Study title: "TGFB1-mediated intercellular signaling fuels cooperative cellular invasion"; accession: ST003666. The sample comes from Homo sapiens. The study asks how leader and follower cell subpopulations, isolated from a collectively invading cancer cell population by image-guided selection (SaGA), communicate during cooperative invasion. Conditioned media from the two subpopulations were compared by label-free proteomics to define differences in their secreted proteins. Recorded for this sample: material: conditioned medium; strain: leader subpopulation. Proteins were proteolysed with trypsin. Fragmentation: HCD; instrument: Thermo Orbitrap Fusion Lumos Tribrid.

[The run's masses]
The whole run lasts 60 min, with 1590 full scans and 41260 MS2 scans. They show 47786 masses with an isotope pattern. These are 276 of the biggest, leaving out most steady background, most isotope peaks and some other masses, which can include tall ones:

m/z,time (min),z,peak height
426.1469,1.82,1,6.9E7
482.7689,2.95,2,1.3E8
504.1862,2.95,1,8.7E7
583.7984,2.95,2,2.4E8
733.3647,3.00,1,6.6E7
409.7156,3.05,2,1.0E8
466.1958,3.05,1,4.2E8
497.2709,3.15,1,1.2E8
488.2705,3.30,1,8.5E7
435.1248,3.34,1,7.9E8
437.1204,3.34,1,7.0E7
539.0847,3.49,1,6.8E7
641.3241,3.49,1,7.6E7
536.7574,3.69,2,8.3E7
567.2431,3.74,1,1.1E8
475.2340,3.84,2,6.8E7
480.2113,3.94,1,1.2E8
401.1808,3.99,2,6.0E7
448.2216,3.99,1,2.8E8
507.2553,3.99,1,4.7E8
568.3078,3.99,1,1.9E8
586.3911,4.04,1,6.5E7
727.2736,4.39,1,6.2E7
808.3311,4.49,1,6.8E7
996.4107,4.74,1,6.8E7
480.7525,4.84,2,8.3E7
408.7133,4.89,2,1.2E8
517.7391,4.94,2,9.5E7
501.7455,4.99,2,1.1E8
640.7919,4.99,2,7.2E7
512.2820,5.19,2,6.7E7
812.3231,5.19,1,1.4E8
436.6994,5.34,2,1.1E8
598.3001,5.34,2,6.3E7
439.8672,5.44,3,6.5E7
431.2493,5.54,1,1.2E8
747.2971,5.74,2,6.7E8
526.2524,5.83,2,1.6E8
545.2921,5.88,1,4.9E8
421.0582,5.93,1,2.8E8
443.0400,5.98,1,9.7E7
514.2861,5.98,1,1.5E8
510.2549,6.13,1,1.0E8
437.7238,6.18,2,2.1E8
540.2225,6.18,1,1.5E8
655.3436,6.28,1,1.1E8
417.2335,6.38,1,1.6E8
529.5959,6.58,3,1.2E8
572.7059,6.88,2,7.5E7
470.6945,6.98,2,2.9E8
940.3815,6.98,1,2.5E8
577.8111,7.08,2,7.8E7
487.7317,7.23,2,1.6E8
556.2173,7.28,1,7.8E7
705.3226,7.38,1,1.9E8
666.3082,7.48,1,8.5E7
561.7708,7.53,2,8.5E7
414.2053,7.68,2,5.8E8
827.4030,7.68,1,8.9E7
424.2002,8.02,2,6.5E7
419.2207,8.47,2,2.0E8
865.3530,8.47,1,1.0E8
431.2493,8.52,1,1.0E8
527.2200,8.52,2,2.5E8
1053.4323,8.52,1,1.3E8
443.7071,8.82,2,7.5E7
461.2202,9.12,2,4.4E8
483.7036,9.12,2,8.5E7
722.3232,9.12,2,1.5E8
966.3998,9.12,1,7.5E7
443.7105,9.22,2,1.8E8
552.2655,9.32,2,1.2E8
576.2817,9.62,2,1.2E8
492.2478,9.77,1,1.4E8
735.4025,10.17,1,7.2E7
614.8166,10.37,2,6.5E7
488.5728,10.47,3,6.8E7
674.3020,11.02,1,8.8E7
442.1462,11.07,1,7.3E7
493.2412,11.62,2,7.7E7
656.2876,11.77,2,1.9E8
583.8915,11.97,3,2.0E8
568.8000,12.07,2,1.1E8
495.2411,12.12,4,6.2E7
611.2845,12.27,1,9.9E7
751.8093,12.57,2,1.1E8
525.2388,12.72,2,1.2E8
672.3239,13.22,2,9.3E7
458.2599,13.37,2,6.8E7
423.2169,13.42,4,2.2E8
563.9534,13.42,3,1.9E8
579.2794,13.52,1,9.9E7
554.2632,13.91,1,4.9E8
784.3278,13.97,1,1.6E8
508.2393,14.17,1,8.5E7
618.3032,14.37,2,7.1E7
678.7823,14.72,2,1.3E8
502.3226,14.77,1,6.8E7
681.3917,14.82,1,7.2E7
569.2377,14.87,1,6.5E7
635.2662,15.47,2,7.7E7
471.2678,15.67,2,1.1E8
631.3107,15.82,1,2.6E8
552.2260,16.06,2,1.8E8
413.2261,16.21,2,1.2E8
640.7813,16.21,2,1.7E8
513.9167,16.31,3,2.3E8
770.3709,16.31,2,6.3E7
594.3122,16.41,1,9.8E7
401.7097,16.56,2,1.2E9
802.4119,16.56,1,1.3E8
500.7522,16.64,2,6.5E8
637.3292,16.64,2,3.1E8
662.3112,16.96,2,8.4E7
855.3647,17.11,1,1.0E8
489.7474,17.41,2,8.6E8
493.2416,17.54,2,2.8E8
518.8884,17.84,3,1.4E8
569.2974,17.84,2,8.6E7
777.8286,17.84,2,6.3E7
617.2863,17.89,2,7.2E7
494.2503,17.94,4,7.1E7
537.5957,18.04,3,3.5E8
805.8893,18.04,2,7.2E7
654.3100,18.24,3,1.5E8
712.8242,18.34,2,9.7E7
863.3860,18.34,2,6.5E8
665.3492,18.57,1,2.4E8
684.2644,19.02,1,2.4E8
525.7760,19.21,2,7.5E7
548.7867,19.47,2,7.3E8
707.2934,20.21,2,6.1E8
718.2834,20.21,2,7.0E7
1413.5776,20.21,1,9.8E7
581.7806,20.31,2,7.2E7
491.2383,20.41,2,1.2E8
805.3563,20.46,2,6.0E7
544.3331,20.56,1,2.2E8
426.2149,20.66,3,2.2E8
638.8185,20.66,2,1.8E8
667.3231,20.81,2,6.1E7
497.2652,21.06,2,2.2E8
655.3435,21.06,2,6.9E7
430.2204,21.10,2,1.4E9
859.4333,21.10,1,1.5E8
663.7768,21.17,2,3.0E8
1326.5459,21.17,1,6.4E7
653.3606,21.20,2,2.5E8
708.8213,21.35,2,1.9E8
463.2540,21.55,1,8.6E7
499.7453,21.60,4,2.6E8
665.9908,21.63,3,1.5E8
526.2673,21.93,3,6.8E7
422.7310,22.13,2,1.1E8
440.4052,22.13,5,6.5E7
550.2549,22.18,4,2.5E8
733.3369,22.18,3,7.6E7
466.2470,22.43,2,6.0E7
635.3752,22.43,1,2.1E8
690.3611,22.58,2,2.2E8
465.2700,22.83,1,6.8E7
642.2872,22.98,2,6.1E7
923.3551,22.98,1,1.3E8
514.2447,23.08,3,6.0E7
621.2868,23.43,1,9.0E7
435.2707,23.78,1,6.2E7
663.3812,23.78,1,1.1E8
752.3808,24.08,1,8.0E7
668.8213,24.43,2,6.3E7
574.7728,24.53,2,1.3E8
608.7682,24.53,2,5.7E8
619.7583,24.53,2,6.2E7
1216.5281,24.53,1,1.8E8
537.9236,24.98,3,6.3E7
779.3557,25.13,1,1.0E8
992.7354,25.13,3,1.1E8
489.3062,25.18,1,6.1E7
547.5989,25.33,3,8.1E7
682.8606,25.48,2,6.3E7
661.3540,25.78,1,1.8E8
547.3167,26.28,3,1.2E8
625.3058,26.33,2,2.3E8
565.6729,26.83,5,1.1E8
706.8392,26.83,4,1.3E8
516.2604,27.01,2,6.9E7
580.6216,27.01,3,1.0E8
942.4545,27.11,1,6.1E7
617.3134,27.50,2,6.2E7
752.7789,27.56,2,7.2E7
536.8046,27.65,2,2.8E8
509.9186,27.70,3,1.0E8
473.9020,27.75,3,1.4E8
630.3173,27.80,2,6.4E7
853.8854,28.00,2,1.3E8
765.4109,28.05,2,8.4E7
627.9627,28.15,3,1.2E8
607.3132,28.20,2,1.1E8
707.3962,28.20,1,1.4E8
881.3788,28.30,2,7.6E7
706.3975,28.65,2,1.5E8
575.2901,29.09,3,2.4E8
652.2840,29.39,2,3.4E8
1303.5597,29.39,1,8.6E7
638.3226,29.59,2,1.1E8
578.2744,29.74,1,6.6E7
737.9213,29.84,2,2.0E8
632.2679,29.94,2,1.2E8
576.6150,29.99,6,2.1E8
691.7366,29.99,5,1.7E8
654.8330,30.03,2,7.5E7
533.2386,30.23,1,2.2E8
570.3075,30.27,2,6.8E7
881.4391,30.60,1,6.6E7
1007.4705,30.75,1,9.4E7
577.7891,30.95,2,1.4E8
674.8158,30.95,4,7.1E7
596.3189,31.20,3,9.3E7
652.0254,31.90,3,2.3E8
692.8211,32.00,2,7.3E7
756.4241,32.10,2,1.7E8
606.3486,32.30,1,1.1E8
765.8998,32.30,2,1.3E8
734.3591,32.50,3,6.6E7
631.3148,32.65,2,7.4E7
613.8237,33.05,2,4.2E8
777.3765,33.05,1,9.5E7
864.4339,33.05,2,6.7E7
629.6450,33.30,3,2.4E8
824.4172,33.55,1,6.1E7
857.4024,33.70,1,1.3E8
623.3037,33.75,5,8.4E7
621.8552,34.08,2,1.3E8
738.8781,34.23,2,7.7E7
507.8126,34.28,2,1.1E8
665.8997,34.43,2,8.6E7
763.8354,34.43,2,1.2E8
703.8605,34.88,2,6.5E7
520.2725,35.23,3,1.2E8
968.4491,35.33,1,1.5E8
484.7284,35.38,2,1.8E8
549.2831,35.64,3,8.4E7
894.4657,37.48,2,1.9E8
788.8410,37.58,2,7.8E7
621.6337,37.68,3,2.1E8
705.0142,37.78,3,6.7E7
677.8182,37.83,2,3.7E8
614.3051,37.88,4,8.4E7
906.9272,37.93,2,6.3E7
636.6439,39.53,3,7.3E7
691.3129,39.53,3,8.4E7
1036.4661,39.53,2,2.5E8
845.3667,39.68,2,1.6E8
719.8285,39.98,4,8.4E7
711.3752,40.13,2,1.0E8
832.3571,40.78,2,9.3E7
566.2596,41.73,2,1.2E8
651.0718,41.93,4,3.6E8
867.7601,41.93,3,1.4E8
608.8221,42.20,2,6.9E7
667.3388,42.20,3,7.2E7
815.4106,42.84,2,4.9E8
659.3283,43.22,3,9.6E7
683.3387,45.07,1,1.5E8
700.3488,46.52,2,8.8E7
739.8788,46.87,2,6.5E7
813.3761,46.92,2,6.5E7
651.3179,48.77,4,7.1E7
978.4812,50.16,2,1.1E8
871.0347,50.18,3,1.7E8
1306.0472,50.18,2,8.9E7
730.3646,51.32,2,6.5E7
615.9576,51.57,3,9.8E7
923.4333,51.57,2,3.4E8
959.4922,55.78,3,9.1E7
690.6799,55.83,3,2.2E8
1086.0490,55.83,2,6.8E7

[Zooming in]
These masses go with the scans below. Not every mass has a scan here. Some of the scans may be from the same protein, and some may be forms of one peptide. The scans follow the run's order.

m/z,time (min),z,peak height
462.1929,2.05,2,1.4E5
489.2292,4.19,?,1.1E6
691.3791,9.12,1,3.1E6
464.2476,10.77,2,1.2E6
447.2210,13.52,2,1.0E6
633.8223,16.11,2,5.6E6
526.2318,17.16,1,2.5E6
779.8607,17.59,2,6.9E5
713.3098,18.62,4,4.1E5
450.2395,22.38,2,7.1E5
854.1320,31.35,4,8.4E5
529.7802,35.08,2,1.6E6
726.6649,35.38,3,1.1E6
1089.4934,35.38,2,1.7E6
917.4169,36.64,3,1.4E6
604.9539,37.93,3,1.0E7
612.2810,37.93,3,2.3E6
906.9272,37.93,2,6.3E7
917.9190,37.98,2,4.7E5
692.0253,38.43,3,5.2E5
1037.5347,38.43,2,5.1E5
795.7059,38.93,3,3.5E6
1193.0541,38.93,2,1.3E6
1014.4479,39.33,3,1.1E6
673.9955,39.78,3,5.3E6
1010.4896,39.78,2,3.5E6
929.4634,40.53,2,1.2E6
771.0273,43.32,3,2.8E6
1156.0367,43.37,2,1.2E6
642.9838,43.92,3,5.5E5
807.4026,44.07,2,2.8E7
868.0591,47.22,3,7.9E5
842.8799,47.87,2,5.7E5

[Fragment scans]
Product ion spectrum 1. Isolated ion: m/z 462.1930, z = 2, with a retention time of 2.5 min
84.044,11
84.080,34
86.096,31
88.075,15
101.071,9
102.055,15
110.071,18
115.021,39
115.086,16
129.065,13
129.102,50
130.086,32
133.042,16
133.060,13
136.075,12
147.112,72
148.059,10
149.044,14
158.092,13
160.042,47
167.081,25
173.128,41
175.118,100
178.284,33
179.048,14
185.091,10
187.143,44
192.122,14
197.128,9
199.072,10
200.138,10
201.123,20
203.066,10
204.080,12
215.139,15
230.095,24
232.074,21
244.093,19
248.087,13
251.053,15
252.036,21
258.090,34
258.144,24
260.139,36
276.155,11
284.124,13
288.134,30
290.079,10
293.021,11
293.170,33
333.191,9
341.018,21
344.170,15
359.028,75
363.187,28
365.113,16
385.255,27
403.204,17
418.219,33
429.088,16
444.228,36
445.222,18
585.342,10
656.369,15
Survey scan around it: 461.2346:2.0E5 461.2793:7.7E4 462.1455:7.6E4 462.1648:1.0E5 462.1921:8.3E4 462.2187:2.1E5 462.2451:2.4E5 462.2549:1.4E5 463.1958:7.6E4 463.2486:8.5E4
Identified fragments: none
Top candidate: no confident match

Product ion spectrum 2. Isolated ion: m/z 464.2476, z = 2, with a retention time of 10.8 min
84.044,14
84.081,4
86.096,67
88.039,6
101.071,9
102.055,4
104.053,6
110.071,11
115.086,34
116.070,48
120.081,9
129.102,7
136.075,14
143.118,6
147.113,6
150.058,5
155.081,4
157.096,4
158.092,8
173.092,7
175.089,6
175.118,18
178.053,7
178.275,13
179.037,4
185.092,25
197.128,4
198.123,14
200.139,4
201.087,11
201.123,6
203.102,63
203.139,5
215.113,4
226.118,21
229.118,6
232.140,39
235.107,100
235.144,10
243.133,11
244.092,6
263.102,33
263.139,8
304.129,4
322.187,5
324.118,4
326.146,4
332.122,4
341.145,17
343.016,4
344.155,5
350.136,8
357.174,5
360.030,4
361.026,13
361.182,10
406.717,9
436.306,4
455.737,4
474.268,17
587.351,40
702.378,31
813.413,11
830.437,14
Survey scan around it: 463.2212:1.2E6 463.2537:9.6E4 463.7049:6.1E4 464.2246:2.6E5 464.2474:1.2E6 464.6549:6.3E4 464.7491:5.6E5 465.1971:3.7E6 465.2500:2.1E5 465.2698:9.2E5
Identified fragments: [(84.044, "E-H2O immonium"), (86.096, "L/I immonium"), (88.039, "D immonium"), (101.071, "Q immonium"), (102.055, "E immonium"), (158.092, "y1-NH3"), (175.118, "y1"), (198.123, "a2"), (215.113, "y2-NH3"), (226.118, "b2"), (232.140, "y2"), (324.118, "b3-NH3"), (341.145, "b3"), (344.155, "y3-NH3"), (357.174, "int(QDL)"), (361.182, "y3"), (406.717, "y7-H2O²⁺"), (455.737, "precursor-NH3²⁺"), (474.268, "y4"), (587.351, "y5"), (702.378, "y6"), (813.413, "y7-NH3"), (830.437, "y7")]
Top candidate: PQDLLEGR
Est. probability: 0.99
From: Syndecan-4 (SDC4, P31431)

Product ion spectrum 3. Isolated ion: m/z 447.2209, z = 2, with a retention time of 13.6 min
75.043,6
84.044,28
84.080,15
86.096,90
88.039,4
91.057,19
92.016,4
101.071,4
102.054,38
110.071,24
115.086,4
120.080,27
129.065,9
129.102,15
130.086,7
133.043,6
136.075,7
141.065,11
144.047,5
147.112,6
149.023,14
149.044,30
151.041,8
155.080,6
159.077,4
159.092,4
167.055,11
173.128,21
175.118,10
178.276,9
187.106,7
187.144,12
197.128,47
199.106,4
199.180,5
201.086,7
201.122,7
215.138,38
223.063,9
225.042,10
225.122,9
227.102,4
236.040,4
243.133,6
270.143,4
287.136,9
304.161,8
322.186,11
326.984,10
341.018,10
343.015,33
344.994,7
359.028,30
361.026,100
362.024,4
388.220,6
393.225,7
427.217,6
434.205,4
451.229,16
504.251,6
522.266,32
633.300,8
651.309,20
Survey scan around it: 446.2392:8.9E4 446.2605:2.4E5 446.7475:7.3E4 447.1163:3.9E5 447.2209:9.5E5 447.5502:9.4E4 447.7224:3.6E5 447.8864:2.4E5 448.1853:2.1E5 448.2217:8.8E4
Identified fragments: [(84.044, "E-H2O immonium"), (86.096, "L/I immonium"), (102.054, "a1"), (120.080, "F immonium"), (215.138, "a2"), (225.122, "b2-H2O"), (243.133, "b2"), (287.136, "y2-NH3"), (304.161, "y2"), (434.205, "y3-NH3"), (451.229, "y3"), (504.251, "y4-H2O"), (522.266, "y4"), (633.300, "y5-H2O"), (651.309, "y5")]
Top candidate: ELEAFRE
Est. probability: 0.95
From: Insulin-like growth factor 2 (IGF2, P01344) (or a close relative)

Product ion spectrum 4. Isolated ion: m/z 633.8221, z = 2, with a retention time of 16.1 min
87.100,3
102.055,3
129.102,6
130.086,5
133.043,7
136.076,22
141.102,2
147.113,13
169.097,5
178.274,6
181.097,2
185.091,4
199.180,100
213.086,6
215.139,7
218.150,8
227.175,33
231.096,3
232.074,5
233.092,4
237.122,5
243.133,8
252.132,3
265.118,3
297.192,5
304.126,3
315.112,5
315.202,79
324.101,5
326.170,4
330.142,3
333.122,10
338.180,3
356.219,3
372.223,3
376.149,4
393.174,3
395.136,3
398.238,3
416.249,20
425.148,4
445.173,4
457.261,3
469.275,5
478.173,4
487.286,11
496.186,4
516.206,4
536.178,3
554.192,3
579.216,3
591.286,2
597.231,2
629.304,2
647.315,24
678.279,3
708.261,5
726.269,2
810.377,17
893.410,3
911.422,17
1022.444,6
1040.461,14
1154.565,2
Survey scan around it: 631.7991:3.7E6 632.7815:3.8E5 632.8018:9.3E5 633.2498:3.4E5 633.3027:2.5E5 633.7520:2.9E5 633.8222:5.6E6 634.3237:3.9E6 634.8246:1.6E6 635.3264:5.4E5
Identified fragments: [(102.055, "E immonium"), (129.102, "y1-H2O"), (130.086, "y1-NH3"), (133.043, "C(cam) immonium"), (136.076, "Y immonium"), (141.102, "int(PA-CO)"), (147.113, "y1"), (169.097, "int(PA)"), (199.180, "a2"), (213.086, "int(ET-H2O)"), (215.139, "int(LE-CO)"), (218.150, "y2"), (227.175, "b2"), (231.096, "int(ET)"), (232.074, "int(C[Carbamidomethyl]A)"), (237.122, "int(TY-CO)"), (243.133, "int(LE)"), (265.118, "int(TY)"), (297.192, "y3-H2O"), (315.112, "int(C[Carbamidomethyl]AT-H2O)"), (315.202, "y3"), (324.101, "int(YC[Carbamidomethyl])"), (333.122, "int(C[Carbamidomethyl]AT)"), (356.219, "b3"), (395.136, "int(YC[Carbamidomethyl]A)"), (398.238, "y4-H2O"), (416.249, "y4"), (425.148, "int(TYC[Carbamidomethyl])"), (457.261, "b4"), (469.275, "y5-H2O"), (487.286, "y5"), (496.186, "int(TYC[Carbamidomethyl]A)"), (554.192, "int(ETYC[Carbamidomethyl])"), (629.304, "y6-H2O"), (647.315, "y6"), (810.377, "y7"), (893.410, "y8-H2O"), (911.422, "y8"), (1022.444, "y9-H2O"), (1040.461, "y9")]
Top candidate: LLETYC[Carbamidomethyl]ATPAK
Est. probability: 0.99
From: Insulin-like growth factor 2 (IGF2, P01344)

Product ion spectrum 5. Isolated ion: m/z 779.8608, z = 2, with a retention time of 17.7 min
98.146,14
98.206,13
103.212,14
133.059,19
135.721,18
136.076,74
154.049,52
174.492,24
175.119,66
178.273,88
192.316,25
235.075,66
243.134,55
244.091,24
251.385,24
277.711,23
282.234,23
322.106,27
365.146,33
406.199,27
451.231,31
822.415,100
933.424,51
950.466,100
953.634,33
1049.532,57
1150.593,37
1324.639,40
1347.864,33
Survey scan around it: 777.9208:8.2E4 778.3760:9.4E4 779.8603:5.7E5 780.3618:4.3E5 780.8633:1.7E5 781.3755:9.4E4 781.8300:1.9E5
Identified fragments: [(175.119, "y1"), (235.075, "b2"), (322.106, "b3"), (451.231, "y3"), (822.415, "y7"), (933.424, "y8-NH3"), (950.466, "y8"), (1049.532, "y9"), (1150.593, "y10"), (1324.639, "y12")]
Top candidate: SM[Oxidation]SSTVQGSNIFER
Est. probability: 0.99
From: Syndecan-4 (SDC4, P31431)

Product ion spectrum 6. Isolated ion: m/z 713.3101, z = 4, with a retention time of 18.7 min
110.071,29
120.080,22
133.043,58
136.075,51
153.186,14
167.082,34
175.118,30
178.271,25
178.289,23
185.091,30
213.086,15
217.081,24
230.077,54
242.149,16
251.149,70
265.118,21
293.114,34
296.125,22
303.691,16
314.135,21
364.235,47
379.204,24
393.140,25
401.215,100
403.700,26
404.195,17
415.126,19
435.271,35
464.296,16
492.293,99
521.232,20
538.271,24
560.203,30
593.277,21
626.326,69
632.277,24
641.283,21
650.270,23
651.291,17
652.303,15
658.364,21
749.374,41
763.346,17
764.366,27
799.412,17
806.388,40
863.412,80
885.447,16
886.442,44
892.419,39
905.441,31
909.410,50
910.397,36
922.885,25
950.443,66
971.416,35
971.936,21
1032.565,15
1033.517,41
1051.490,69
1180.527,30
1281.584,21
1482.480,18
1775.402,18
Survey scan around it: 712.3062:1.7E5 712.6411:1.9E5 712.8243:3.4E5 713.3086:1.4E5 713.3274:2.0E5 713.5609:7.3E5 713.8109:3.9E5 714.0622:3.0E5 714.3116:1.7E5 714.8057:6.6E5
Identified fragments: [(110.071, "H immonium"), (133.043, "C(cam) immonium"), (167.082, "int(PS-H2O)"), (175.118, "y1"), (185.091, "int(PS)"), (217.081, "int(SE)"), (242.149, "int(LAG)"), (251.149, "b2"), (296.125, "int(PSE-H2O)"), (314.135, "int(PSE)"), (364.235, "b3"), (401.215, "y3"), (403.700, "y7²⁺"), (435.271, "b4"), (464.296, "a5"), (492.293, "b5"), (538.271, "y4"), (560.203, "int(PSEMD)"), (632.277, "int(PGNHPE)"), (749.374, "b7"), (806.388, "y7"), (863.412, "y8"), (909.410, "b8"), (922.885, "y17²⁺"), (950.443, "y9"), (971.416, "y18²⁺"), (1051.490, "y10"), (1180.527, "y11"), (1281.584, "y12")]
Top candidate: LHLAGPC[Carbamidomethyl]C[Carbamidomethyl]PSEMDTTETSGPGNHPER
Est. probability: 0.99
From: Retbindin (RTBDN, Q9BSG5)

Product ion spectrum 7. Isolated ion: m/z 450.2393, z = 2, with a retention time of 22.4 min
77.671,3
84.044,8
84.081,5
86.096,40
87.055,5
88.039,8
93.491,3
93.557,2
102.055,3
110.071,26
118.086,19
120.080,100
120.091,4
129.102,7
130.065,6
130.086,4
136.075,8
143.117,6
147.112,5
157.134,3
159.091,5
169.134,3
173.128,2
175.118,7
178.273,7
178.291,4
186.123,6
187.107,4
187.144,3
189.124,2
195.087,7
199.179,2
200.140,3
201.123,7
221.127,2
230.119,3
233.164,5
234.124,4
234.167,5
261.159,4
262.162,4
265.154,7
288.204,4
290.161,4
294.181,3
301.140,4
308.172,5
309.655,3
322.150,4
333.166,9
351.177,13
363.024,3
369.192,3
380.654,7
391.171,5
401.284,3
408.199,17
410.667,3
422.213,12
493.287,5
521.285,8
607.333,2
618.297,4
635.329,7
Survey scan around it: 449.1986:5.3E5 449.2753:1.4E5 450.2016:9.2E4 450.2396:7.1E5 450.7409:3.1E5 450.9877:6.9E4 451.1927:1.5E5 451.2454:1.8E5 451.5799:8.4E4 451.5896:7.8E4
Identified fragments: [(86.096, "L/I immonium"), (87.055, "a1"), (110.071, "H immonium"), (118.086, "y1"), (120.080, "F immonium"), (186.123, "a2"), (195.087, "int(HG)"), (265.154, "y2"), (308.172, "int(HGI)"), (309.655, "b6-NH3²⁺"), (333.166, "b3-H2O"), (351.177, "b3"), (391.171, "b4-NH3"), (408.199, "b4"), (422.213, "int(HGIN)"), (493.287, "a5"), (521.285, "b5"), (607.333, "a6"), (618.297, "b6-NH3"), (635.329, "b6")]
Top candidate: NVHGINFV
Est. probability: 0.95
From: Dipeptidyl peptidase 1 (CTSC, P53634)

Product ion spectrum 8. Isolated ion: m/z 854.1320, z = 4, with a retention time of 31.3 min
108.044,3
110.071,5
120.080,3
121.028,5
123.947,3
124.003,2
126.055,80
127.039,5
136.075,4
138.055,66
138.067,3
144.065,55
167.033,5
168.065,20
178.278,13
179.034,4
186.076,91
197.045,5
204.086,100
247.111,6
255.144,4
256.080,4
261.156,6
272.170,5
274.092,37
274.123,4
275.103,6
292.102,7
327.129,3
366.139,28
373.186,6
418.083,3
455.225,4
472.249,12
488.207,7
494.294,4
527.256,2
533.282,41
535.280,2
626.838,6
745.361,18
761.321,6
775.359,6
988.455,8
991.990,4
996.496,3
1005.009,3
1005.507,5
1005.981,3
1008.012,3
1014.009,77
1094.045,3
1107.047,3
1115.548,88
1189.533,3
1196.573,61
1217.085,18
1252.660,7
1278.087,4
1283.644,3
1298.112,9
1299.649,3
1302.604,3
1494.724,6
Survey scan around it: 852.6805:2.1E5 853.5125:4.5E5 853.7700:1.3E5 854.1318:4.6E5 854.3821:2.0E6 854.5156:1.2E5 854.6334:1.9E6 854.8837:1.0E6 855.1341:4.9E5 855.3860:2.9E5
Identified fragments: none
Top candidate: unassigned

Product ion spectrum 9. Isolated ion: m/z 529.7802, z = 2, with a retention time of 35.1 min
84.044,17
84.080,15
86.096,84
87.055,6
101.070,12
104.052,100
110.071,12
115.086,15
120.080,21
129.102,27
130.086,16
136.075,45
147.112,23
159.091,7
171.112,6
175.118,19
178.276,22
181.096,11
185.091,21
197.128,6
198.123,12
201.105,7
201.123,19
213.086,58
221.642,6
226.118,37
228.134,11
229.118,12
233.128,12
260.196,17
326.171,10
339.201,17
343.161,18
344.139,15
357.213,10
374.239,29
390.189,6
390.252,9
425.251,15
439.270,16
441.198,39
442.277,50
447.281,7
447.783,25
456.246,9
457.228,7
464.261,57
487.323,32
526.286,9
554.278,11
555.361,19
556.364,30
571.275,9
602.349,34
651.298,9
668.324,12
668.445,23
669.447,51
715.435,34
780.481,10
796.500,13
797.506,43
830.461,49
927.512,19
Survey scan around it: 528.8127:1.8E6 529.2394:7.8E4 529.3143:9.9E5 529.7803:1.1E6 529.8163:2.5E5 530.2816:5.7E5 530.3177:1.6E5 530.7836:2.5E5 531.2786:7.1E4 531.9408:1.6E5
Identified fragments: [(84.080, "K-NH3 immonium"), (86.096, "L/I immonium"), (87.055, "N immonium"), (104.052, "M immonium"), (129.102, "y1-H2O"), (130.086, "y1-NH3"), (147.112, "y1"), (201.105, "a2"), (260.196, "y2"), (326.171, "int(PDI)"), (343.161, "int(DLN)"), (357.213, "y3-NH3"), (374.239, "y3"), (441.198, "int(PDID)"), (456.246, "int(IDLN)"), (457.228, "int(DIDL)"), (464.261, "y8²⁺"), (487.323, "y4"), (554.278, "int(PDIDL)"), (602.349, "y5"), (668.324, "int(PDIDLN)"), (715.435, "y6"), (830.461, "y7"), (927.512, "y8")]
Top candidate: MPDIDLNLK
Est. probability: 0.50
Also possible: MPDLDLNLK (prob. 0.50)
I/L variants: identical fragment masses.
From: Neuroblast differentiation-associated protein AHNAK (AHNAK, Q09666)

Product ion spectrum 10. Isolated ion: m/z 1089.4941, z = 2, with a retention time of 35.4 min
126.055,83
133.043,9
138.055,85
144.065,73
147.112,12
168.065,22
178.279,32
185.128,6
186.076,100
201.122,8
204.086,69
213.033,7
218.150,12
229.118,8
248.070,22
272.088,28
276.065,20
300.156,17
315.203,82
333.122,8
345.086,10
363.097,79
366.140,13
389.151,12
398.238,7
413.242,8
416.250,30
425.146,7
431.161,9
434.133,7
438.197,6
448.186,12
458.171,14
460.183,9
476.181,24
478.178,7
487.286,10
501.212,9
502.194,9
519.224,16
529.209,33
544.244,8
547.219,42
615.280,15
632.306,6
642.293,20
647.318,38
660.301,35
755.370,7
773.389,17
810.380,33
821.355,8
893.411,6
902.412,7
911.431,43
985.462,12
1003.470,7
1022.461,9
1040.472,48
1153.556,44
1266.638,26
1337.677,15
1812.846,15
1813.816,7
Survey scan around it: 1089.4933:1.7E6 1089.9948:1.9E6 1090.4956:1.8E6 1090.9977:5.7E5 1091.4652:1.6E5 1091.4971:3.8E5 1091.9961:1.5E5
Identified fragments: [(133.043, "C(cam) immonium"), (138.055, "HexNAc fragment"), (144.065, "HexNAc fragment"), (147.112, "y1"), (168.065, "HexNAc-2H2O"), (185.128, "int(LA)"), (186.076, "HexNAc-H2O"), (201.122, "y2-NH3"), (204.086, "HexNAc"), (218.150, "y2"), (229.118, "int(DL)"), (248.070, "b2"), (276.065, "int(C[Carbamidomethyl]D)"), (300.156, "int(DLA)"), (315.203, "y3"), (333.122, "int(C[Carbamidomethyl]AT)"), (345.086, "b3-H2O"), (363.097, "b3"), (366.140, "HexHexNAc"), (389.151, "int(C[Carbamidomethyl]DL)"), (398.238, "y4-H2O"), (413.242, "int(DLAL)"), (416.250, "y4"), (425.146, "int(TYC[Carbamidomethyl])"), (448.186, "a4"), (458.171, "b4-H2O"), (460.183, "int(C[Carbamidomethyl]DLA)"), (476.181, "b4"), (487.286, "y5"), (519.224, "a5"), (529.209, "b5-H2O"), (547.219, "b5"), (632.306, "a6"), (642.293, "b6-H2O"), (647.318, "y6"), (660.301, "b6"), (755.370, "b7-H2O"), (773.389, "b7"), (810.380, "y7"), (893.411, "y8-H2O"), (911.431, "y8"), (985.462, "b9-H2O"), (1003.470, "b9"), (1022.461, "y9-H2O"), (1040.472, "y9"), (1153.556, "y10"), (1266.638, "y11"), (1337.677, "y12"), (1812.846, "Y0")]
Top candidate: SC[Carbamidomethyl]DLALLETYC[Carbamidomethyl]ATPAK + O-linked sugar of composition HexNAc1Hex1 (+365.132 Da) (site open)
Est. probability: 0.90
From: Insulin-like growth factor 2 (IGF2, P01344)

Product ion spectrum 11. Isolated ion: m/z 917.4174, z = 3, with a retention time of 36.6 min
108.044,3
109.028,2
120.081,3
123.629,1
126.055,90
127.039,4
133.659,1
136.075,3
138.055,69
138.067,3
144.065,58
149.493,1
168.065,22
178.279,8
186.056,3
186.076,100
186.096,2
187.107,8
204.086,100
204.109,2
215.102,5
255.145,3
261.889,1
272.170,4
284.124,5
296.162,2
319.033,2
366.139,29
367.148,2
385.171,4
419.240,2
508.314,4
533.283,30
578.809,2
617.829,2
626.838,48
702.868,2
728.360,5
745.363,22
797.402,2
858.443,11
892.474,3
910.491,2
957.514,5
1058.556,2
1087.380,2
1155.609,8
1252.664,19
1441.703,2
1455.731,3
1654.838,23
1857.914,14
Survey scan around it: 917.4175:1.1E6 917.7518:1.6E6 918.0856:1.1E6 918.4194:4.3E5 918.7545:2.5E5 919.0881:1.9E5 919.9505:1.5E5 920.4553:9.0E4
Identified fragments: [(120.081, "F immonium"), (138.055, "HexNAc fragment"), (144.065, "HexNAc fragment"), (168.065, "HexNAc-2H2O"), (186.076, "HexNAc-H2O"), (187.107, "a2"), (204.086, "HexNAc"), (215.102, "b2"), (255.145, "y2-NH3"), (272.170, "y2"), (284.124, "b3-H2O"), (296.162, "int(TPP)"), (366.139, "HexHexNAc"), (385.171, "b4-H2O"), (419.240, "y3"), (508.314, "int(PPTVL)"), (533.283, "y4"), (617.829, "y11-H2O²⁺"), (626.838, "y11²⁺"), (745.363, "y6"), (797.402, "b8"), (858.443, "y7"), (892.474, "b9-H2O"), (910.491, "b9"), (957.514, "y8"), (1058.556, "y9"), (1155.609, "y10"), (1252.664, "y11"), (1654.838, "Y0"), (1857.914, "Y1")]
Top candidate: DVSTPPTVLPDNFPR and O-linked sugar of composition HexNAc3Hex3 (+1095.397 Da), position not fixed by the fragments
Est. probability: 0.90
From: Insulin-like growth factor 2 (IGF2, P01344)

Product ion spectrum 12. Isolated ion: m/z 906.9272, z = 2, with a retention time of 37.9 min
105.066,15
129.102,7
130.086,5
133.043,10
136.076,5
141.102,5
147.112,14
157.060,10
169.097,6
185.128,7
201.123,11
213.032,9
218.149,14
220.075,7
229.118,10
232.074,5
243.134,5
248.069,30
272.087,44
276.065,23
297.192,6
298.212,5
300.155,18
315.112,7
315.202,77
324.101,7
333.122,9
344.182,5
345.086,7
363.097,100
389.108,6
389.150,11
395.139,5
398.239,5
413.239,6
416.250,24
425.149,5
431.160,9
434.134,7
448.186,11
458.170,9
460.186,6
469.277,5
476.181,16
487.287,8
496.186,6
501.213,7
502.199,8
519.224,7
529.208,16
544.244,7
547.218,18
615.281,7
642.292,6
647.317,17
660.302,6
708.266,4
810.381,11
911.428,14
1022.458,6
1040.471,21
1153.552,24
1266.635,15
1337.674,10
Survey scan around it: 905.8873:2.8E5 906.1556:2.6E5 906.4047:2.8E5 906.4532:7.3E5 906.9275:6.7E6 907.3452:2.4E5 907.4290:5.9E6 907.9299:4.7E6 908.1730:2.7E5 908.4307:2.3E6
Compared with scan 4, this peptide measures about 546.21 Da heavier. Shared peaks include that scan's y2, y3, y4, y5, y6, y7, y8 and y9.
Identified fragments: [(129.102, "y1-H2O"), (130.086, "y1-NH3"), (133.043, "C(cam) immonium"), (136.076, "Y immonium"), (141.102, "int(PA-CO)"), (147.112, "y1"), (169.097, "int(PA)"), (185.128, "int(LA)"), (201.123, "y2-NH3"), (218.149, "y2"), (220.075, "a2"), (229.118, "int(DL)"), (232.074, "int(C[Carbamidomethyl]A)"), (243.134, "int(LE)"), (248.069, "b2"), (276.065, "int(C[Carbamidomethyl]D)"), (297.192, "y3-H2O"), (298.212, "int(LAL)"), (300.155, "int(DLA)"), (315.112, "int(C[Carbamidomethyl]AT-H2O)"), (315.202, "y3"), (324.101, "int(YC[Carbamidomethyl])"), (333.122, "int(C[Carbamidomethyl]AT)"), (344.182, "int(LET)"), (345.086, "b3-H2O"), (363.097, "b3"), (389.150, "int(C[Carbamidomethyl]DL)"), (395.139, "int(YC[Carbamidomethyl]A)"), (398.239, "y4-H2O"), (413.239, "int(DLAL)"), (416.250, "y4"), (425.149, "int(TYC[Carbamidomethyl])"), (448.186, "a4"), (458.170, "b4-H2O"), (460.186, "int(C[Carbamidomethyl]DLA)"), (469.277, "y5-H2O"), (476.181, "b4"), (487.287, "y5"), (496.186, "int(TYC[Carbamidomethyl]A)"), (519.224, "a5"), (529.208, "b5-H2O"), (547.218, "b5"), (642.292, "b6-H2O"), (647.317, "y6"), (660.302, "b6"), (810.381, "y7"), (911.428, "y8"), (1022.458, "y9-H2O"), (1040.471, "y9"), (1153.552, "y10"), (1266.635, "y11"), (1337.674, "y12")]
Top candidate: SC[Carbamidomethyl]DLALLETYC[Carbamidomethyl]ATPAK
Est. probability: 0.99
From: Insulin-like growth factor 2 (IGF2, P01344)

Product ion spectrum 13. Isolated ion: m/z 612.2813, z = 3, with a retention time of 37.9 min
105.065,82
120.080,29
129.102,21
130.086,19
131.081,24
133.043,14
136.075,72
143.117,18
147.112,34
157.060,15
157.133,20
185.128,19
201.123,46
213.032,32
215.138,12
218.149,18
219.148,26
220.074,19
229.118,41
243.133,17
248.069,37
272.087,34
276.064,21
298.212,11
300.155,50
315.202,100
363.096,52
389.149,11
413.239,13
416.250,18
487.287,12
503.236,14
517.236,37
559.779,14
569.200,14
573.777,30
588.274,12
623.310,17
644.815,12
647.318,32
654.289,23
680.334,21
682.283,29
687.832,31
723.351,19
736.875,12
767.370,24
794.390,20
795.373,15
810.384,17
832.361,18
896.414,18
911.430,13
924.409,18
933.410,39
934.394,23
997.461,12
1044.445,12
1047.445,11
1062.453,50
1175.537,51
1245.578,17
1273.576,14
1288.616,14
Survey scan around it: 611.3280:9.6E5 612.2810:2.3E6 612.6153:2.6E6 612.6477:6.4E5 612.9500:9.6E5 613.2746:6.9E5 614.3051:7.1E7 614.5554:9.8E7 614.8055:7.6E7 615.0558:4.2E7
Relative to scan 12, the neutral mass is about 21.98 Da heavier. The peaks in common include scan 12's y1, y2, y3, y4, y5, y6, y7 and y8. Shifted by that mass: scan 12's y9 to 1062.453, y10 to 1175.537, y11 to 1288.616.
Identified fragments: [(129.102, "y1-H2O"), (130.086, "y1-NH3"), (133.043, "C(cam) immonium"), (136.075, "Y immonium"), (147.112, "y1"), (157.133, "int(LA-CO)"), (185.128, "int(LA)"), (201.123, "y2-NH3"), (218.149, "y2"), (220.074, "a2"), (229.118, "int(DL)"), (248.069, "b2"), (276.064, "int(C[Carbamidomethyl]D)"), (298.212, "int(LAL)"), (300.155, "int(DLA)"), (315.202, "y3"), (363.096, "b3"), (389.149, "int(C[Carbamidomethyl]DL)"), (413.239, "int(DLAL)"), (416.250, "y4"), (487.287, "y5"), (588.274, "y10²⁺"), (644.815, "y11²⁺"), (647.318, "y6"), (680.334, "y12²⁺"), (736.875, "y13²⁺"), (794.390, "y14²⁺"), (810.384, "y7"), (896.414, "a8"), (911.430, "y8"), (924.409, "b8"), (1044.445, "y9-H2O"), (1062.453, "y9"), (1175.537, "y10"), (1288.616, "y11")]
Top candidate: SC[Carbamidomethyl]DLALLETYC[Carbamidomethyl]ATPAK and a sodium ion in place of a proton (+21.982 Da), position not fixed by the fragments
Est. probability: 0.90
From: Insulin-like growth factor 2 (IGF2, P01344)

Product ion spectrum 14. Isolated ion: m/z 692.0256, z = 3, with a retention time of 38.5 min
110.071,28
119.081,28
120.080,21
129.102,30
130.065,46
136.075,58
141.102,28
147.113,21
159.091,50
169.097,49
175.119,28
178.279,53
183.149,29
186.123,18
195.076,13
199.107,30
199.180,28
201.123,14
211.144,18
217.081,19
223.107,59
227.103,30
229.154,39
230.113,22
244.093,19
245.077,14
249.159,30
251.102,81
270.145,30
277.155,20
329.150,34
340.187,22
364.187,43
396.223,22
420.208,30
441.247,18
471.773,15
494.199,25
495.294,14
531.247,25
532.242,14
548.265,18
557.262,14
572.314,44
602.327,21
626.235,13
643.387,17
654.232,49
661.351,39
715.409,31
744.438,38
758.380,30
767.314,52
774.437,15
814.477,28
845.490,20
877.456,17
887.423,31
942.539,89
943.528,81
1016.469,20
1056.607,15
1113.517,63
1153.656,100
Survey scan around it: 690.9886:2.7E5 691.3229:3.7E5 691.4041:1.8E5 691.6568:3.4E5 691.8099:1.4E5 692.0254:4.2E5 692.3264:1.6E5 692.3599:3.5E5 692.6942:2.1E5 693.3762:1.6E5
Identified fragments: [(175.119, "y1"), (471.773, "y8²⁺"), (643.387, "y5"), (744.438, "y6"), (758.380, "y13²⁺"), (845.490, "y7"), (942.539, "y8")]
Top candidate: ASSSILIDESEPTTNIQIR
Est. probability: 0.90
From: NSFL1 cofactor p47 (NSFL1C, Q9UNZ2)

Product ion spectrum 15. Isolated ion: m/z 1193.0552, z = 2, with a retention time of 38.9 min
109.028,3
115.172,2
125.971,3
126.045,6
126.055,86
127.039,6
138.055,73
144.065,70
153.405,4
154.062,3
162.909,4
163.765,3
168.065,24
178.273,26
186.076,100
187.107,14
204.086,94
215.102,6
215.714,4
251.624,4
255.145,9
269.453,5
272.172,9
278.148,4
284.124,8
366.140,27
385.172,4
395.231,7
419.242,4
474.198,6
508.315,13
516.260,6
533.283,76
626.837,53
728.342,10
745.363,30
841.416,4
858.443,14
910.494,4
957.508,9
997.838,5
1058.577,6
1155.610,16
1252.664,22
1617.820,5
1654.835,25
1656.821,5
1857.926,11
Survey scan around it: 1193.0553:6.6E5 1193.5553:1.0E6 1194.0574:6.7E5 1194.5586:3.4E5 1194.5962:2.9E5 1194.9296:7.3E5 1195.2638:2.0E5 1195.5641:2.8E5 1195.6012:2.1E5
Identified fragments: [(138.055, "HexNAc fragment"), (144.065, "HexNAc fragment"), (168.065, "HexNAc-2H2O"), (186.076, "HexNAc-H2O"), (187.107, "a2"), (204.086, "HexNAc"), (215.102, "b2"), (255.145, "y2-NH3"), (272.172, "y2"), (284.124, "b3-H2O"), (366.140, "HexHexNAc"), (385.172, "b4-H2O"), (395.231, "int(PPTV)"), (419.242, "y3"), (474.198, "int(PDNF)"), (508.315, "int(PPTVL)"), (516.260, "y4-NH3"), (533.283, "y4"), (626.837, "y11²⁺"), (728.342, "y6-NH3"), (745.363, "y6"), (841.416, "y7-NH3"), (858.443, "y7"), (910.494, "b9"), (957.508, "y8"), (1058.577, "y9"), (1155.610, "y10"), (1252.664, "y11"), (1654.835, "Y0"), (1857.926, "Y1")]
Top candidate: DVSTPPTVLPDNFPR with O-linked sugar of composition HexNAc2Hex2 (+730.264 Da) (unlocalised)
Est. probability: 0.90
From: Insulin-like growth factor 2 (IGF2, P01344)

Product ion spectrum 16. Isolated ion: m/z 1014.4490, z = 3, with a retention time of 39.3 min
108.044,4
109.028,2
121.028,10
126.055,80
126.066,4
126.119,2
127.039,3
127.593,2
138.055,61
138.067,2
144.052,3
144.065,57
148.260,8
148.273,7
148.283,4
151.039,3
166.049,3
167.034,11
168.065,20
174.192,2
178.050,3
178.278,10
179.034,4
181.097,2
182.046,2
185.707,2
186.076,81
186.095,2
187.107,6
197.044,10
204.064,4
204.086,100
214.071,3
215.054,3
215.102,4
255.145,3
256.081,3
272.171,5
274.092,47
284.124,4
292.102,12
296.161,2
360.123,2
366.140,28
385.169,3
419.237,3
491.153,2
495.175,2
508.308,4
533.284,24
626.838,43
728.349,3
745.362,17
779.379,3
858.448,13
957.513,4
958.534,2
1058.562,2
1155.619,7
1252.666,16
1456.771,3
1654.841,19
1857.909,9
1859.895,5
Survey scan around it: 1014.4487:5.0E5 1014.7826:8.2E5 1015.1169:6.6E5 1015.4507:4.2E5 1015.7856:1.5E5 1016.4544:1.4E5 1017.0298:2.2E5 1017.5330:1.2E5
Identified fragments: [(138.055, "HexNAc fragment"), (144.065, "HexNAc fragment"), (168.065, "HexNAc-2H2O"), (186.076, "HexNAc-H2O"), (187.107, "a2"), (204.086, "HexNAc"), (215.102, "b2"), (255.145, "y2-NH3"), (272.171, "y2"), (274.092, "NeuAc-H2O"), (284.124, "b3-H2O"), (292.102, "NeuAc"), (296.161, "int(TPP)"), (366.140, "HexHexNAc"), (385.169, "b4-H2O"), (419.237, "y3"), (508.308, "int(PPTVL)"), (533.284, "y4"), (626.838, "y11²⁺"), (745.362, "y6"), (858.448, "y7"), (957.513, "y8"), (1058.562, "y9"), (1155.619, "y10"), (1252.666, "y11"), (1654.841, "Y0"), (1857.909, "Y1")]
Top candidate: DVSTPPTVLPDNFPR and O-linked sugar of composition HexNAc3Hex3NeuAc1 (+1386.492 Da), position not fixed by the fragments
Est. probability: 0.90
From: Insulin-like growth factor 2 (IGF2, P01344)

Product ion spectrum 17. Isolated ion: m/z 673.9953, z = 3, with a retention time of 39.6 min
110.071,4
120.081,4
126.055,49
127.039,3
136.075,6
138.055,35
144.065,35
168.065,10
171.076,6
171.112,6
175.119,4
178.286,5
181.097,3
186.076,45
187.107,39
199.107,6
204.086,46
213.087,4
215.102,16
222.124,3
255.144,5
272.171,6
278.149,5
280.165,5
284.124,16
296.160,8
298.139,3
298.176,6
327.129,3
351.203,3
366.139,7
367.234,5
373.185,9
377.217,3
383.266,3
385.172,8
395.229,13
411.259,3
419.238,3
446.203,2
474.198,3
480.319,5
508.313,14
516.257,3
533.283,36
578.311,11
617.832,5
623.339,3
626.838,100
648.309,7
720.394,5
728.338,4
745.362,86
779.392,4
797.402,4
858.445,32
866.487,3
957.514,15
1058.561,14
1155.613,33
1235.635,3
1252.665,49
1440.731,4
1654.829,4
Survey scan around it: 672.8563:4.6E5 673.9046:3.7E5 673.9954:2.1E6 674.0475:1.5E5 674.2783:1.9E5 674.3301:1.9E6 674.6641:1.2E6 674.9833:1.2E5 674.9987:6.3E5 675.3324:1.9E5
Identified fragments: [(120.081, "F immonium"), (138.055, "HexNAc fragment"), (144.065, "HexNAc fragment"), (168.065, "HexNAc-2H2O"), (171.112, "int(TP-CO)"), (175.119, "y1"), (181.097, "int(TP-H2O)"), (186.076, "HexNAc-H2O"), (187.107, "a2"), (199.107, "int(TP)"), (204.086, "HexNAc"), (213.087, "int(PD)"), (215.102, "b2"), (255.144, "y2-NH3"), (272.171, "y2"), (278.149, "int(TPP-H2O)"), (280.165, "int(PTV-H2O)"), (284.124, "b3-H2O"), (296.160, "int(TPP)"), (298.176, "int(PTV)"), (327.129, "int(PDN)"), (366.139, "HexHexNAc"), (373.185, "y6²⁺"), (385.172, "b4-H2O"), (395.229, "int(PPTV)"), (411.259, "int(PTVL)"), (419.238, "y3"), (474.198, "int(PDNF)"), (508.313, "int(PPTVL)"), (516.257, "y4-NH3"), (533.283, "y4"), (578.311, "y10²⁺"), (617.832, "y11-H2O²⁺"), (623.339, "int(PTVLPD)"), (626.838, "y11²⁺"), (648.309, "y5"), (728.338, "y6-NH3"), (745.362, "y6"), (779.392, "b8-H2O"), (797.402, "b8"), (858.445, "y7"), (957.514, "y8"), (1058.561, "y9"), (1155.613, "y10"), (1235.635, "y11-NH3"), (1252.665, "y11"), (1654.829, "Y0")]
Top candidate: DVSTPPTVLPDNFPR plus O-linked sugar of composition HexNAc1Hex1 (+365.132 Da), site not determined
Est. probability: 0.90
From: Insulin-like growth factor 2 (IGF2, P01344)

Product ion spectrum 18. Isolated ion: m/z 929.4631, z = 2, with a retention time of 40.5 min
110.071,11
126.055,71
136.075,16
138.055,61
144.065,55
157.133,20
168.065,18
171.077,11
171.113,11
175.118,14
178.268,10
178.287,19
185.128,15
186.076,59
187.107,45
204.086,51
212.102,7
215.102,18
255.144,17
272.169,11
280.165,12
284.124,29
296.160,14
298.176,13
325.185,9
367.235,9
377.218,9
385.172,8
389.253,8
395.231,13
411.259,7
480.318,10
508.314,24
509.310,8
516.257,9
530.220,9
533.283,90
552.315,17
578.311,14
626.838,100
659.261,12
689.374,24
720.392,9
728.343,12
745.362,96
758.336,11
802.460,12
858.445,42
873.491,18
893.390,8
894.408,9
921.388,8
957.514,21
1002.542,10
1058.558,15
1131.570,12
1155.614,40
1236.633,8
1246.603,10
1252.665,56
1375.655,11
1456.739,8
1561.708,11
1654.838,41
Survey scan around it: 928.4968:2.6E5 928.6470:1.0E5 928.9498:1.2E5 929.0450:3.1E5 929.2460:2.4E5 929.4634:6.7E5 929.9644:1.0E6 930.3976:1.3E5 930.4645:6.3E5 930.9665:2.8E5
Identified fragments: [(138.055, "HexNAc fragment"), (144.065, "HexNAc fragment"), (168.065, "HexNAc-2H2O"), (175.118, "y1"), (186.076, "HexNAc-H2O"), (187.107, "a2"), (204.086, "HexNAc"), (215.102, "b2"), (255.144, "y2-NH3"), (272.169, "y2"), (280.165, "int(PTV-H2O)"), (284.124, "b3-H2O"), (296.160, "int(TPP)"), (298.176, "int(PTV)"), (385.172, "b4-H2O"), (395.231, "int(PPTV)"), (411.259, "int(PTVL)"), (508.314, "int(PPTVL)"), (516.257, "y4-NH3"), (533.283, "y4"), (578.311, "y10²⁺"), (626.838, "y11²⁺"), (728.343, "y6-NH3"), (745.362, "y6"), (858.445, "y7"), (957.514, "y8"), (1058.558, "y9"), (1155.614, "y10"), (1252.665, "y11"), (1654.838, "Y0")]
Top candidate: DVSTPPTVLPDNFPR and O-linked sugar of composition HexNAc1 (+203.079 Da), position not fixed by the fragments
Est. probability: 0.90
From: Insulin-like growth factor 2 (IGF2, P01344)

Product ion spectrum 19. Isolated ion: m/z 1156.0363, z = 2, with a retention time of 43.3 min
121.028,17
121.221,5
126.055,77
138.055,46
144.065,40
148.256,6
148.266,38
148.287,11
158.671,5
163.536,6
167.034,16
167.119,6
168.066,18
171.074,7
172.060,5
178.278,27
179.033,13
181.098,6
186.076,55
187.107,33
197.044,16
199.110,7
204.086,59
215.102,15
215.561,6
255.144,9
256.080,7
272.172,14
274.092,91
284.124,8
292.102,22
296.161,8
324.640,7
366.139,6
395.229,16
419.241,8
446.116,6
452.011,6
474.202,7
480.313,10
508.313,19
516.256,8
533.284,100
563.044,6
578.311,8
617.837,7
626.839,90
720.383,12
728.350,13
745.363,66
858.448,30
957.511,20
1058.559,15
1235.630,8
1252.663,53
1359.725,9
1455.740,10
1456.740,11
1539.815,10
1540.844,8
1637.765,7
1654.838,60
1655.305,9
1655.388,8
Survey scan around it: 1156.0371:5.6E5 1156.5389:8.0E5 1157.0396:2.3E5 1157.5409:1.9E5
Identified fragments: [(138.055, "HexNAc fragment"), (144.065, "HexNAc fragment"), (168.066, "HexNAc-2H2O"), (181.098, "int(TP-H2O)"), (186.076, "HexNAc-H2O"), (187.107, "a2"), (199.110, "int(TP)"), (204.086, "HexNAc"), (215.102, "b2"), (255.144, "y2-NH3"), (272.172, "y2"), (274.092, "NeuAc-H2O"), (284.124, "b3-H2O"), (292.102, "NeuAc"), (296.161, "int(TPP)"), (366.139, "HexHexNAc"), (395.229, "int(PPTV)"), (419.241, "y3"), (474.202, "int(PDNF)"), (508.313, "int(PPTVL)"), (516.256, "y4-NH3"), (533.284, "y4"), (578.311, "y10²⁺"), (617.837, "y11-H2O²⁺"), (626.839, "y11²⁺"), (745.363, "y6"), (858.448, "y7"), (957.511, "y8"), (1058.559, "y9"), (1235.630, "y11-NH3"), (1252.663, "y11"), (1539.815, "y14"), (1654.838, "Y0")]
Top candidate: DVSTPPTVLPDNFPR with O-linked sugar of composition HexNAc1Hex1NeuAc1 (+656.228 Da); the site is not settled
Est. probability: 0.90
From: Insulin-like growth factor 2 (IGF2, P01344)

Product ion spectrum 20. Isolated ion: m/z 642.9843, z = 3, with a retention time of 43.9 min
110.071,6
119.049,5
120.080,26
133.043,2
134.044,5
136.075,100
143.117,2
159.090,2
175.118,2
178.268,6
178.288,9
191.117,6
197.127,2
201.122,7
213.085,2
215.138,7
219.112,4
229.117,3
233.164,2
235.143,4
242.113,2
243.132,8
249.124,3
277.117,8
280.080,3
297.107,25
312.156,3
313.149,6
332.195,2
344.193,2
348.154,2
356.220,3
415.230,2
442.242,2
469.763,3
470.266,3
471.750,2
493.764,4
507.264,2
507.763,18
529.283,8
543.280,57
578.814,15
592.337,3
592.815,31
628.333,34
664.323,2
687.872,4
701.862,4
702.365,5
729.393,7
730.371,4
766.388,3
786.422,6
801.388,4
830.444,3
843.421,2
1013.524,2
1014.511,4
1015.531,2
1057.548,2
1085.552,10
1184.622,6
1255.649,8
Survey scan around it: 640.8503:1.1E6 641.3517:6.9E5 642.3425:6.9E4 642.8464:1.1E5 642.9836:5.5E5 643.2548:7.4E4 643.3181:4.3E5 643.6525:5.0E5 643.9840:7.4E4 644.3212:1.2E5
Identified fragments: [(110.071, "H immonium"), (120.080, "F immonium"), (134.044, "y1"), (136.075, "Y immonium"), (191.117, "int(AF-CO)"), (201.122, "int(EV-CO)"), (215.138, "a2"), (219.112, "int(AF)"), (229.117, "int(EV)"), (243.132, "b2"), (249.124, "int(FE-CO)"), (277.117, "int(FE)"), (297.107, "y2"), (348.154, "int(AFE)"), (356.220, "b3"), (442.242, "b8²⁺"), (507.763, "b9²⁺"), (543.280, "b10²⁺"), (592.337, "b5"), (592.815, "b11²⁺"), (628.333, "b12²⁺"), (701.862, "b13²⁺"), (702.365, "b13²⁺+i"), (729.393, "b6"), (766.388, "b14²⁺"), (786.422, "b7"), (1014.511, "b9"), (1085.552, "b10"), (1184.622, "b11"), (1255.649, "b12")]
Top candidate: LELVHHGPMAVAFEVYD
Est. probability: 0.99
From: Dipeptidyl peptidase 1 (CTSC, P53634)

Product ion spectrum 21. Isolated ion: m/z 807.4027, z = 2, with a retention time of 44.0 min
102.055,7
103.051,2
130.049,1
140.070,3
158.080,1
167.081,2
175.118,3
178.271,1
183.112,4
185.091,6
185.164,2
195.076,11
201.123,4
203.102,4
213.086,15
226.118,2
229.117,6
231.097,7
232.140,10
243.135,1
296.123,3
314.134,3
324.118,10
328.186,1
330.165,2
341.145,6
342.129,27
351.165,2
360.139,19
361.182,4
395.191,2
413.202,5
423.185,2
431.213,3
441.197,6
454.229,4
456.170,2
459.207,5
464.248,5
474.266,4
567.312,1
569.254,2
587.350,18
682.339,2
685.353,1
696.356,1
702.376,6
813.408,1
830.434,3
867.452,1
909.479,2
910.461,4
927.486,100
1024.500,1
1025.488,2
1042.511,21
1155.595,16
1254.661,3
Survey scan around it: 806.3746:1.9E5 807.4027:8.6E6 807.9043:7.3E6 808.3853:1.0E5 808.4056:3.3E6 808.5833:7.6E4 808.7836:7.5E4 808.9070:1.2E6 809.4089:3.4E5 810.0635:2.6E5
Against scan 2, the neutral mass is about 686.31 Da heavier. The peaks in common include that scan's y1, y2, y3, y4, y5, y6 and y7.
Identified fragments: [(102.055, "a1"), (175.118, "y1"), (201.123, "int(EV-CO)"), (203.102, "a2"), (213.086, "b2-H2O"), (226.118, "int(PQ)"), (229.117, "int(EV)"), (231.097, "b2"), (232.140, "y2"), (243.135, "int(LE)"), (328.186, "int(VID)"), (330.165, "int(TEV)"), (341.145, "int(DPQ)"), (342.129, "b3-H2O"), (360.139, "b3"), (361.182, "y3"), (431.213, "a4"), (441.197, "b4-H2O"), (454.229, "int(IDPQ)"), (456.170, "int(DPQD)"), (459.207, "b4"), (464.248, "y8²⁺"), (474.266, "y4"), (567.312, "int(PQDLL)"), (587.350, "y5"), (685.353, "y6-NH3"), (696.356, "int(PQDLLE)"), (702.376, "y6"), (813.408, "y7-NH3"), (830.434, "y7"), (909.479, "y8-H2O"), (910.461, "y8-NH3"), (927.486, "y8"), (1024.500, "y9-H2O"), (1025.488, "y9-NH3"), (1042.511, "y9"), (1155.595, "y10"), (1254.661, "y11")]
Top candidate: ETEVIDPQDLLEGR
Est. probability: 0.99
From: Syndecan-4 (SDC4, P31431)

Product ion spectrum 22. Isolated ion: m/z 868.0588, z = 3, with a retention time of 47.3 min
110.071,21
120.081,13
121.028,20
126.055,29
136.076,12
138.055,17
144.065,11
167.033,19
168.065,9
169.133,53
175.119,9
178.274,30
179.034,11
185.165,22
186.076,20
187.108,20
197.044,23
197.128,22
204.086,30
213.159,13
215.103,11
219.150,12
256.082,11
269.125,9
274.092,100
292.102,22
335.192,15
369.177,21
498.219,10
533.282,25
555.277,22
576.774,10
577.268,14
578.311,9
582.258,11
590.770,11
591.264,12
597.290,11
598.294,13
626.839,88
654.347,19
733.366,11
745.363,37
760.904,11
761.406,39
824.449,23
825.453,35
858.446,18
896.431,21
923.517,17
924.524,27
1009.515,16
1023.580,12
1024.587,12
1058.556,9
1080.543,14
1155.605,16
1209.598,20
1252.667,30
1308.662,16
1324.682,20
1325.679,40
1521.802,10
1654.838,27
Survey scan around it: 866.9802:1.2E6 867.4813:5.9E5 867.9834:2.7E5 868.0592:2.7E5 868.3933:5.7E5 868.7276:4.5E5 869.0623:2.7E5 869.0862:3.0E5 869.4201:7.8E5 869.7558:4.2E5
Identified fragments: [(120.081, "F immonium"), (138.055, "HexNAc fragment"), (144.065, "HexNAc fragment"), (168.065, "HexNAc-2H2O"), (175.119, "y1"), (185.165, "int(VL-CO)"), (186.076, "HexNAc-H2O"), (187.108, "a2"), (204.086, "HexNAc"), (213.159, "int(VL)"), (215.103, "b2"), (274.092, "NeuAc-H2O"), (292.102, "NeuAc"), (533.282, "y4"), (578.311, "y10²⁺"), (597.290, "b6"), (626.839, "y11²⁺"), (745.363, "y6"), (761.406, "y14-H2O²⁺"), (858.446, "y7"), (1058.556, "y9"), (1155.605, "y10"), (1252.667, "y11"), (1521.802, "y14-H2O"), (1654.838, "Y0")]
Top candidate: DVSTPPTVLPDNFPR with O-linked sugar of composition HexNAc1Hex1NeuAc2 (+947.323 Da) (unlocalised)
Est. probability: 0.90
From: Insulin-like growth factor 2 (IGF2, P01344)

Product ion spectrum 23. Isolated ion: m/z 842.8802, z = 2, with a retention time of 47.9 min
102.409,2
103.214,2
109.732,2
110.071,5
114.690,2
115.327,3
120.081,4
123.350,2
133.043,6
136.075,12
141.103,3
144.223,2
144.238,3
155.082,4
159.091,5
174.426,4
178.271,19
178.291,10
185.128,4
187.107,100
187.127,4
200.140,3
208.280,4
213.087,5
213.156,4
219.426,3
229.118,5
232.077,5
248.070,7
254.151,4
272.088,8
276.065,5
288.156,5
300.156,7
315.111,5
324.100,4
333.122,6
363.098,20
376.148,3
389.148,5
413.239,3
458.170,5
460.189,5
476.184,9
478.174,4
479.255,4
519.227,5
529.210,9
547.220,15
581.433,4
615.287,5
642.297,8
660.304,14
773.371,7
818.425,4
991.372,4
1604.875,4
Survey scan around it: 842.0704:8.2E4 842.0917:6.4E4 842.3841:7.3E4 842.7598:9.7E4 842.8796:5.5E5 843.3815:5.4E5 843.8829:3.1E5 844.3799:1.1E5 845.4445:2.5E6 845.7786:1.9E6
Relative to scan 12, this peptide measures about 128.09 Da lighter. Shared peaks include that scan's b2, b3, b4, b5 and b6. Moved by the same mass: scan 12's y3 to 187.107 (y2 here), y4 to 288.156 (y3 here), y6 to 519.227 (y5 here).
Identified fragments: [(133.043, "C(cam) immonium"), (136.075, "Y immonium"), (185.128, "int(LA)"), (187.107, "y2"), (229.118, "int(DL)"), (232.077, "int(C[Carbamidomethyl]A)"), (248.070, "b2"), (276.065, "int(C[Carbamidomethyl]D)"), (288.156, "y3"), (300.156, "int(DLA)"), (315.111, "int(C[Carbamidomethyl]AT-H2O)"), (324.100, "int(YC[Carbamidomethyl])"), (333.122, "int(C[Carbamidomethyl]AT)"), (363.098, "b3"), (389.148, "int(C[Carbamidomethyl]DL)"), (413.239, "int(DLAL)"), (458.170, "b4-H2O"), (460.189, "int(C[Carbamidomethyl]DLA)"), (476.184, "b4"), (519.227, "y5"), (529.210, "b5-H2O"), (547.220, "b5"), (642.297, "b6-H2O"), (660.304, "b6")]
Top candidate: SC[Carbamidomethyl]DLALLETYC[Carbamidomethyl]ATPA
Est. probability: 0.99
From: Insulin-like growth factor 2 (IGF2, P01344)

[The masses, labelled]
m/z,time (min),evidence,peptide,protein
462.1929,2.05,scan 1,not assigned,-
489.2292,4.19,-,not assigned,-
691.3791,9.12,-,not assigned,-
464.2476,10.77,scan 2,PQDLLEGR,SDC4
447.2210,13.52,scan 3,ELEAFRE,IGF2 (or a close relative)
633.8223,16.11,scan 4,LLETYC[Carbamidomethyl]ATPAK,IGF2
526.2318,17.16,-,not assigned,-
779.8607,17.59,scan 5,SM[Oxidation]SSTVQGSNIFER,SDC4
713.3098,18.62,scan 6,LHLAGPC[Carbamidomethyl]C[Carbamidomethyl]PSEMDTTETSGPGNHPER,RTBDN
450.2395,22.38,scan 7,NVHGINFV,CTSC
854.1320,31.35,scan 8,not assigned,-
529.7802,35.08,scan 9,MPDIDLNLK (I or L uncertain),AHNAK
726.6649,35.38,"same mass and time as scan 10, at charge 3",SC[Carbamidomethyl]DLALLETYC[Carbamidomethyl]ATPAK with O-linked sugar of composition HexNAc1Hex1 (+365.132 Da) (unlocalised),IGF2
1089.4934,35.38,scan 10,SC[Carbamidomethyl]DLALLETYC[Carbamidomethyl]ATPAK with O-linked sugar of composition HexNAc1Hex1 (+365.132 Da); the site is not settled,IGF2
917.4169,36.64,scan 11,DVSTPPTVLPDNFPR + O-linked sugar of composition HexNAc3Hex3 (+1095.397 Da) (site open),IGF2
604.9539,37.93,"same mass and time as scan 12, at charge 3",SC[Carbamidomethyl]DLALLETYC[Carbamidomethyl]ATPAK,IGF2
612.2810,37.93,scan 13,SC[Carbamidomethyl]DLALLETYC[Carbamidomethyl]ATPAK + a sodium ion in place of a proton (+21.982 Da) (site open),IGF2
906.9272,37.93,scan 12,SC[Carbamidomethyl]DLALLETYC[Carbamidomethyl]ATPAK,IGF2
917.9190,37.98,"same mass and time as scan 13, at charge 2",SC[Carbamidomethyl]DLALLETYC[Carbamidomethyl]ATPAK with a sodium ion in place of a proton (+21.982 Da) (unlocalised),IGF2
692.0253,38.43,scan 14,ASSSILIDESEPTTNIQIR,NSFL1C
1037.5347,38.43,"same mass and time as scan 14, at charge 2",ASSSILIDESEPTTNIQIR,NSFL1C
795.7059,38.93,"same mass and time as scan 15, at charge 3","DVSTPPTVLPDNFPR, carrying O-linked sugar of composition HexNAc2Hex2 (+730.264 Da) at an undetermined site",IGF2
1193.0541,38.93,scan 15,DVSTPPTVLPDNFPR with O-linked sugar of composition HexNAc2Hex2 (+730.264 Da) (unlocalised),IGF2
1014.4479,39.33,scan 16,DVSTPPTVLPDNFPR with O-linked sugar of composition HexNAc3Hex3NeuAc1 (+1386.492 Da) (unlocalised),IGF2
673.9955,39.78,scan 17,"DVSTPPTVLPDNFPR and O-linked sugar of composition HexNAc1Hex1 (+365.132 Da), position not fixed by the fragments",IGF2
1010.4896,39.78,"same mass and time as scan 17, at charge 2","DVSTPPTVLPDNFPR plus O-linked sugar of composition HexNAc1Hex1 (+365.132 Da), site not determined",IGF2
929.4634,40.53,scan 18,DVSTPPTVLPDNFPR with O-linked sugar of composition HexNAc1 (+203.079 Da); the site is not settled,IGF2
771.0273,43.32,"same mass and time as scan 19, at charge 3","DVSTPPTVLPDNFPR plus O-linked sugar of composition HexNAc1Hex1NeuAc1 (+656.228 Da), site not determined",IGF2
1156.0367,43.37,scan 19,DVSTPPTVLPDNFPR with O-linked sugar of composition HexNAc1Hex1NeuAc1 (+656.228 Da); the site is not settled,IGF2
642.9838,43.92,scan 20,LELVHHGPMAVAFEVYD,CTSC
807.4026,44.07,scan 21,ETEVIDPQDLLEGR,SDC4
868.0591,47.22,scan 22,"DVSTPPTVLPDNFPR plus O-linked sugar of composition HexNAc1Hex1NeuAc2 (+947.323 Da), site not determined",IGF2
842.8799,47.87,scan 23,SC[Carbamidomethyl]DLALLETYC[Carbamidomethyl]ATPA,IGF2

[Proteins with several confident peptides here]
- Scans 2, 5 and 21: 3 peptides of Syndecan-4 (SDC4, P31431). These scans cover residues 23-36 and 130-143 of its 198 residues.
- Scans 3, 4, 10, 11, 12, 13, 15, 16, 17, 18, 19, 22 and 23: 5 peptides of Insulin-like growth factor 2 (IGF2, P01344). These scans cover residues 74-89, 93-107 and 145-151 of its 180 residues. 1 of the peptides could also come from a close relative.
- Scans 7 and 20: 2 peptides of Dipeptidyl peptidase 1 (CTSC, P53634). These scans cover residues 239-246 and 362-378 of its 463 residues.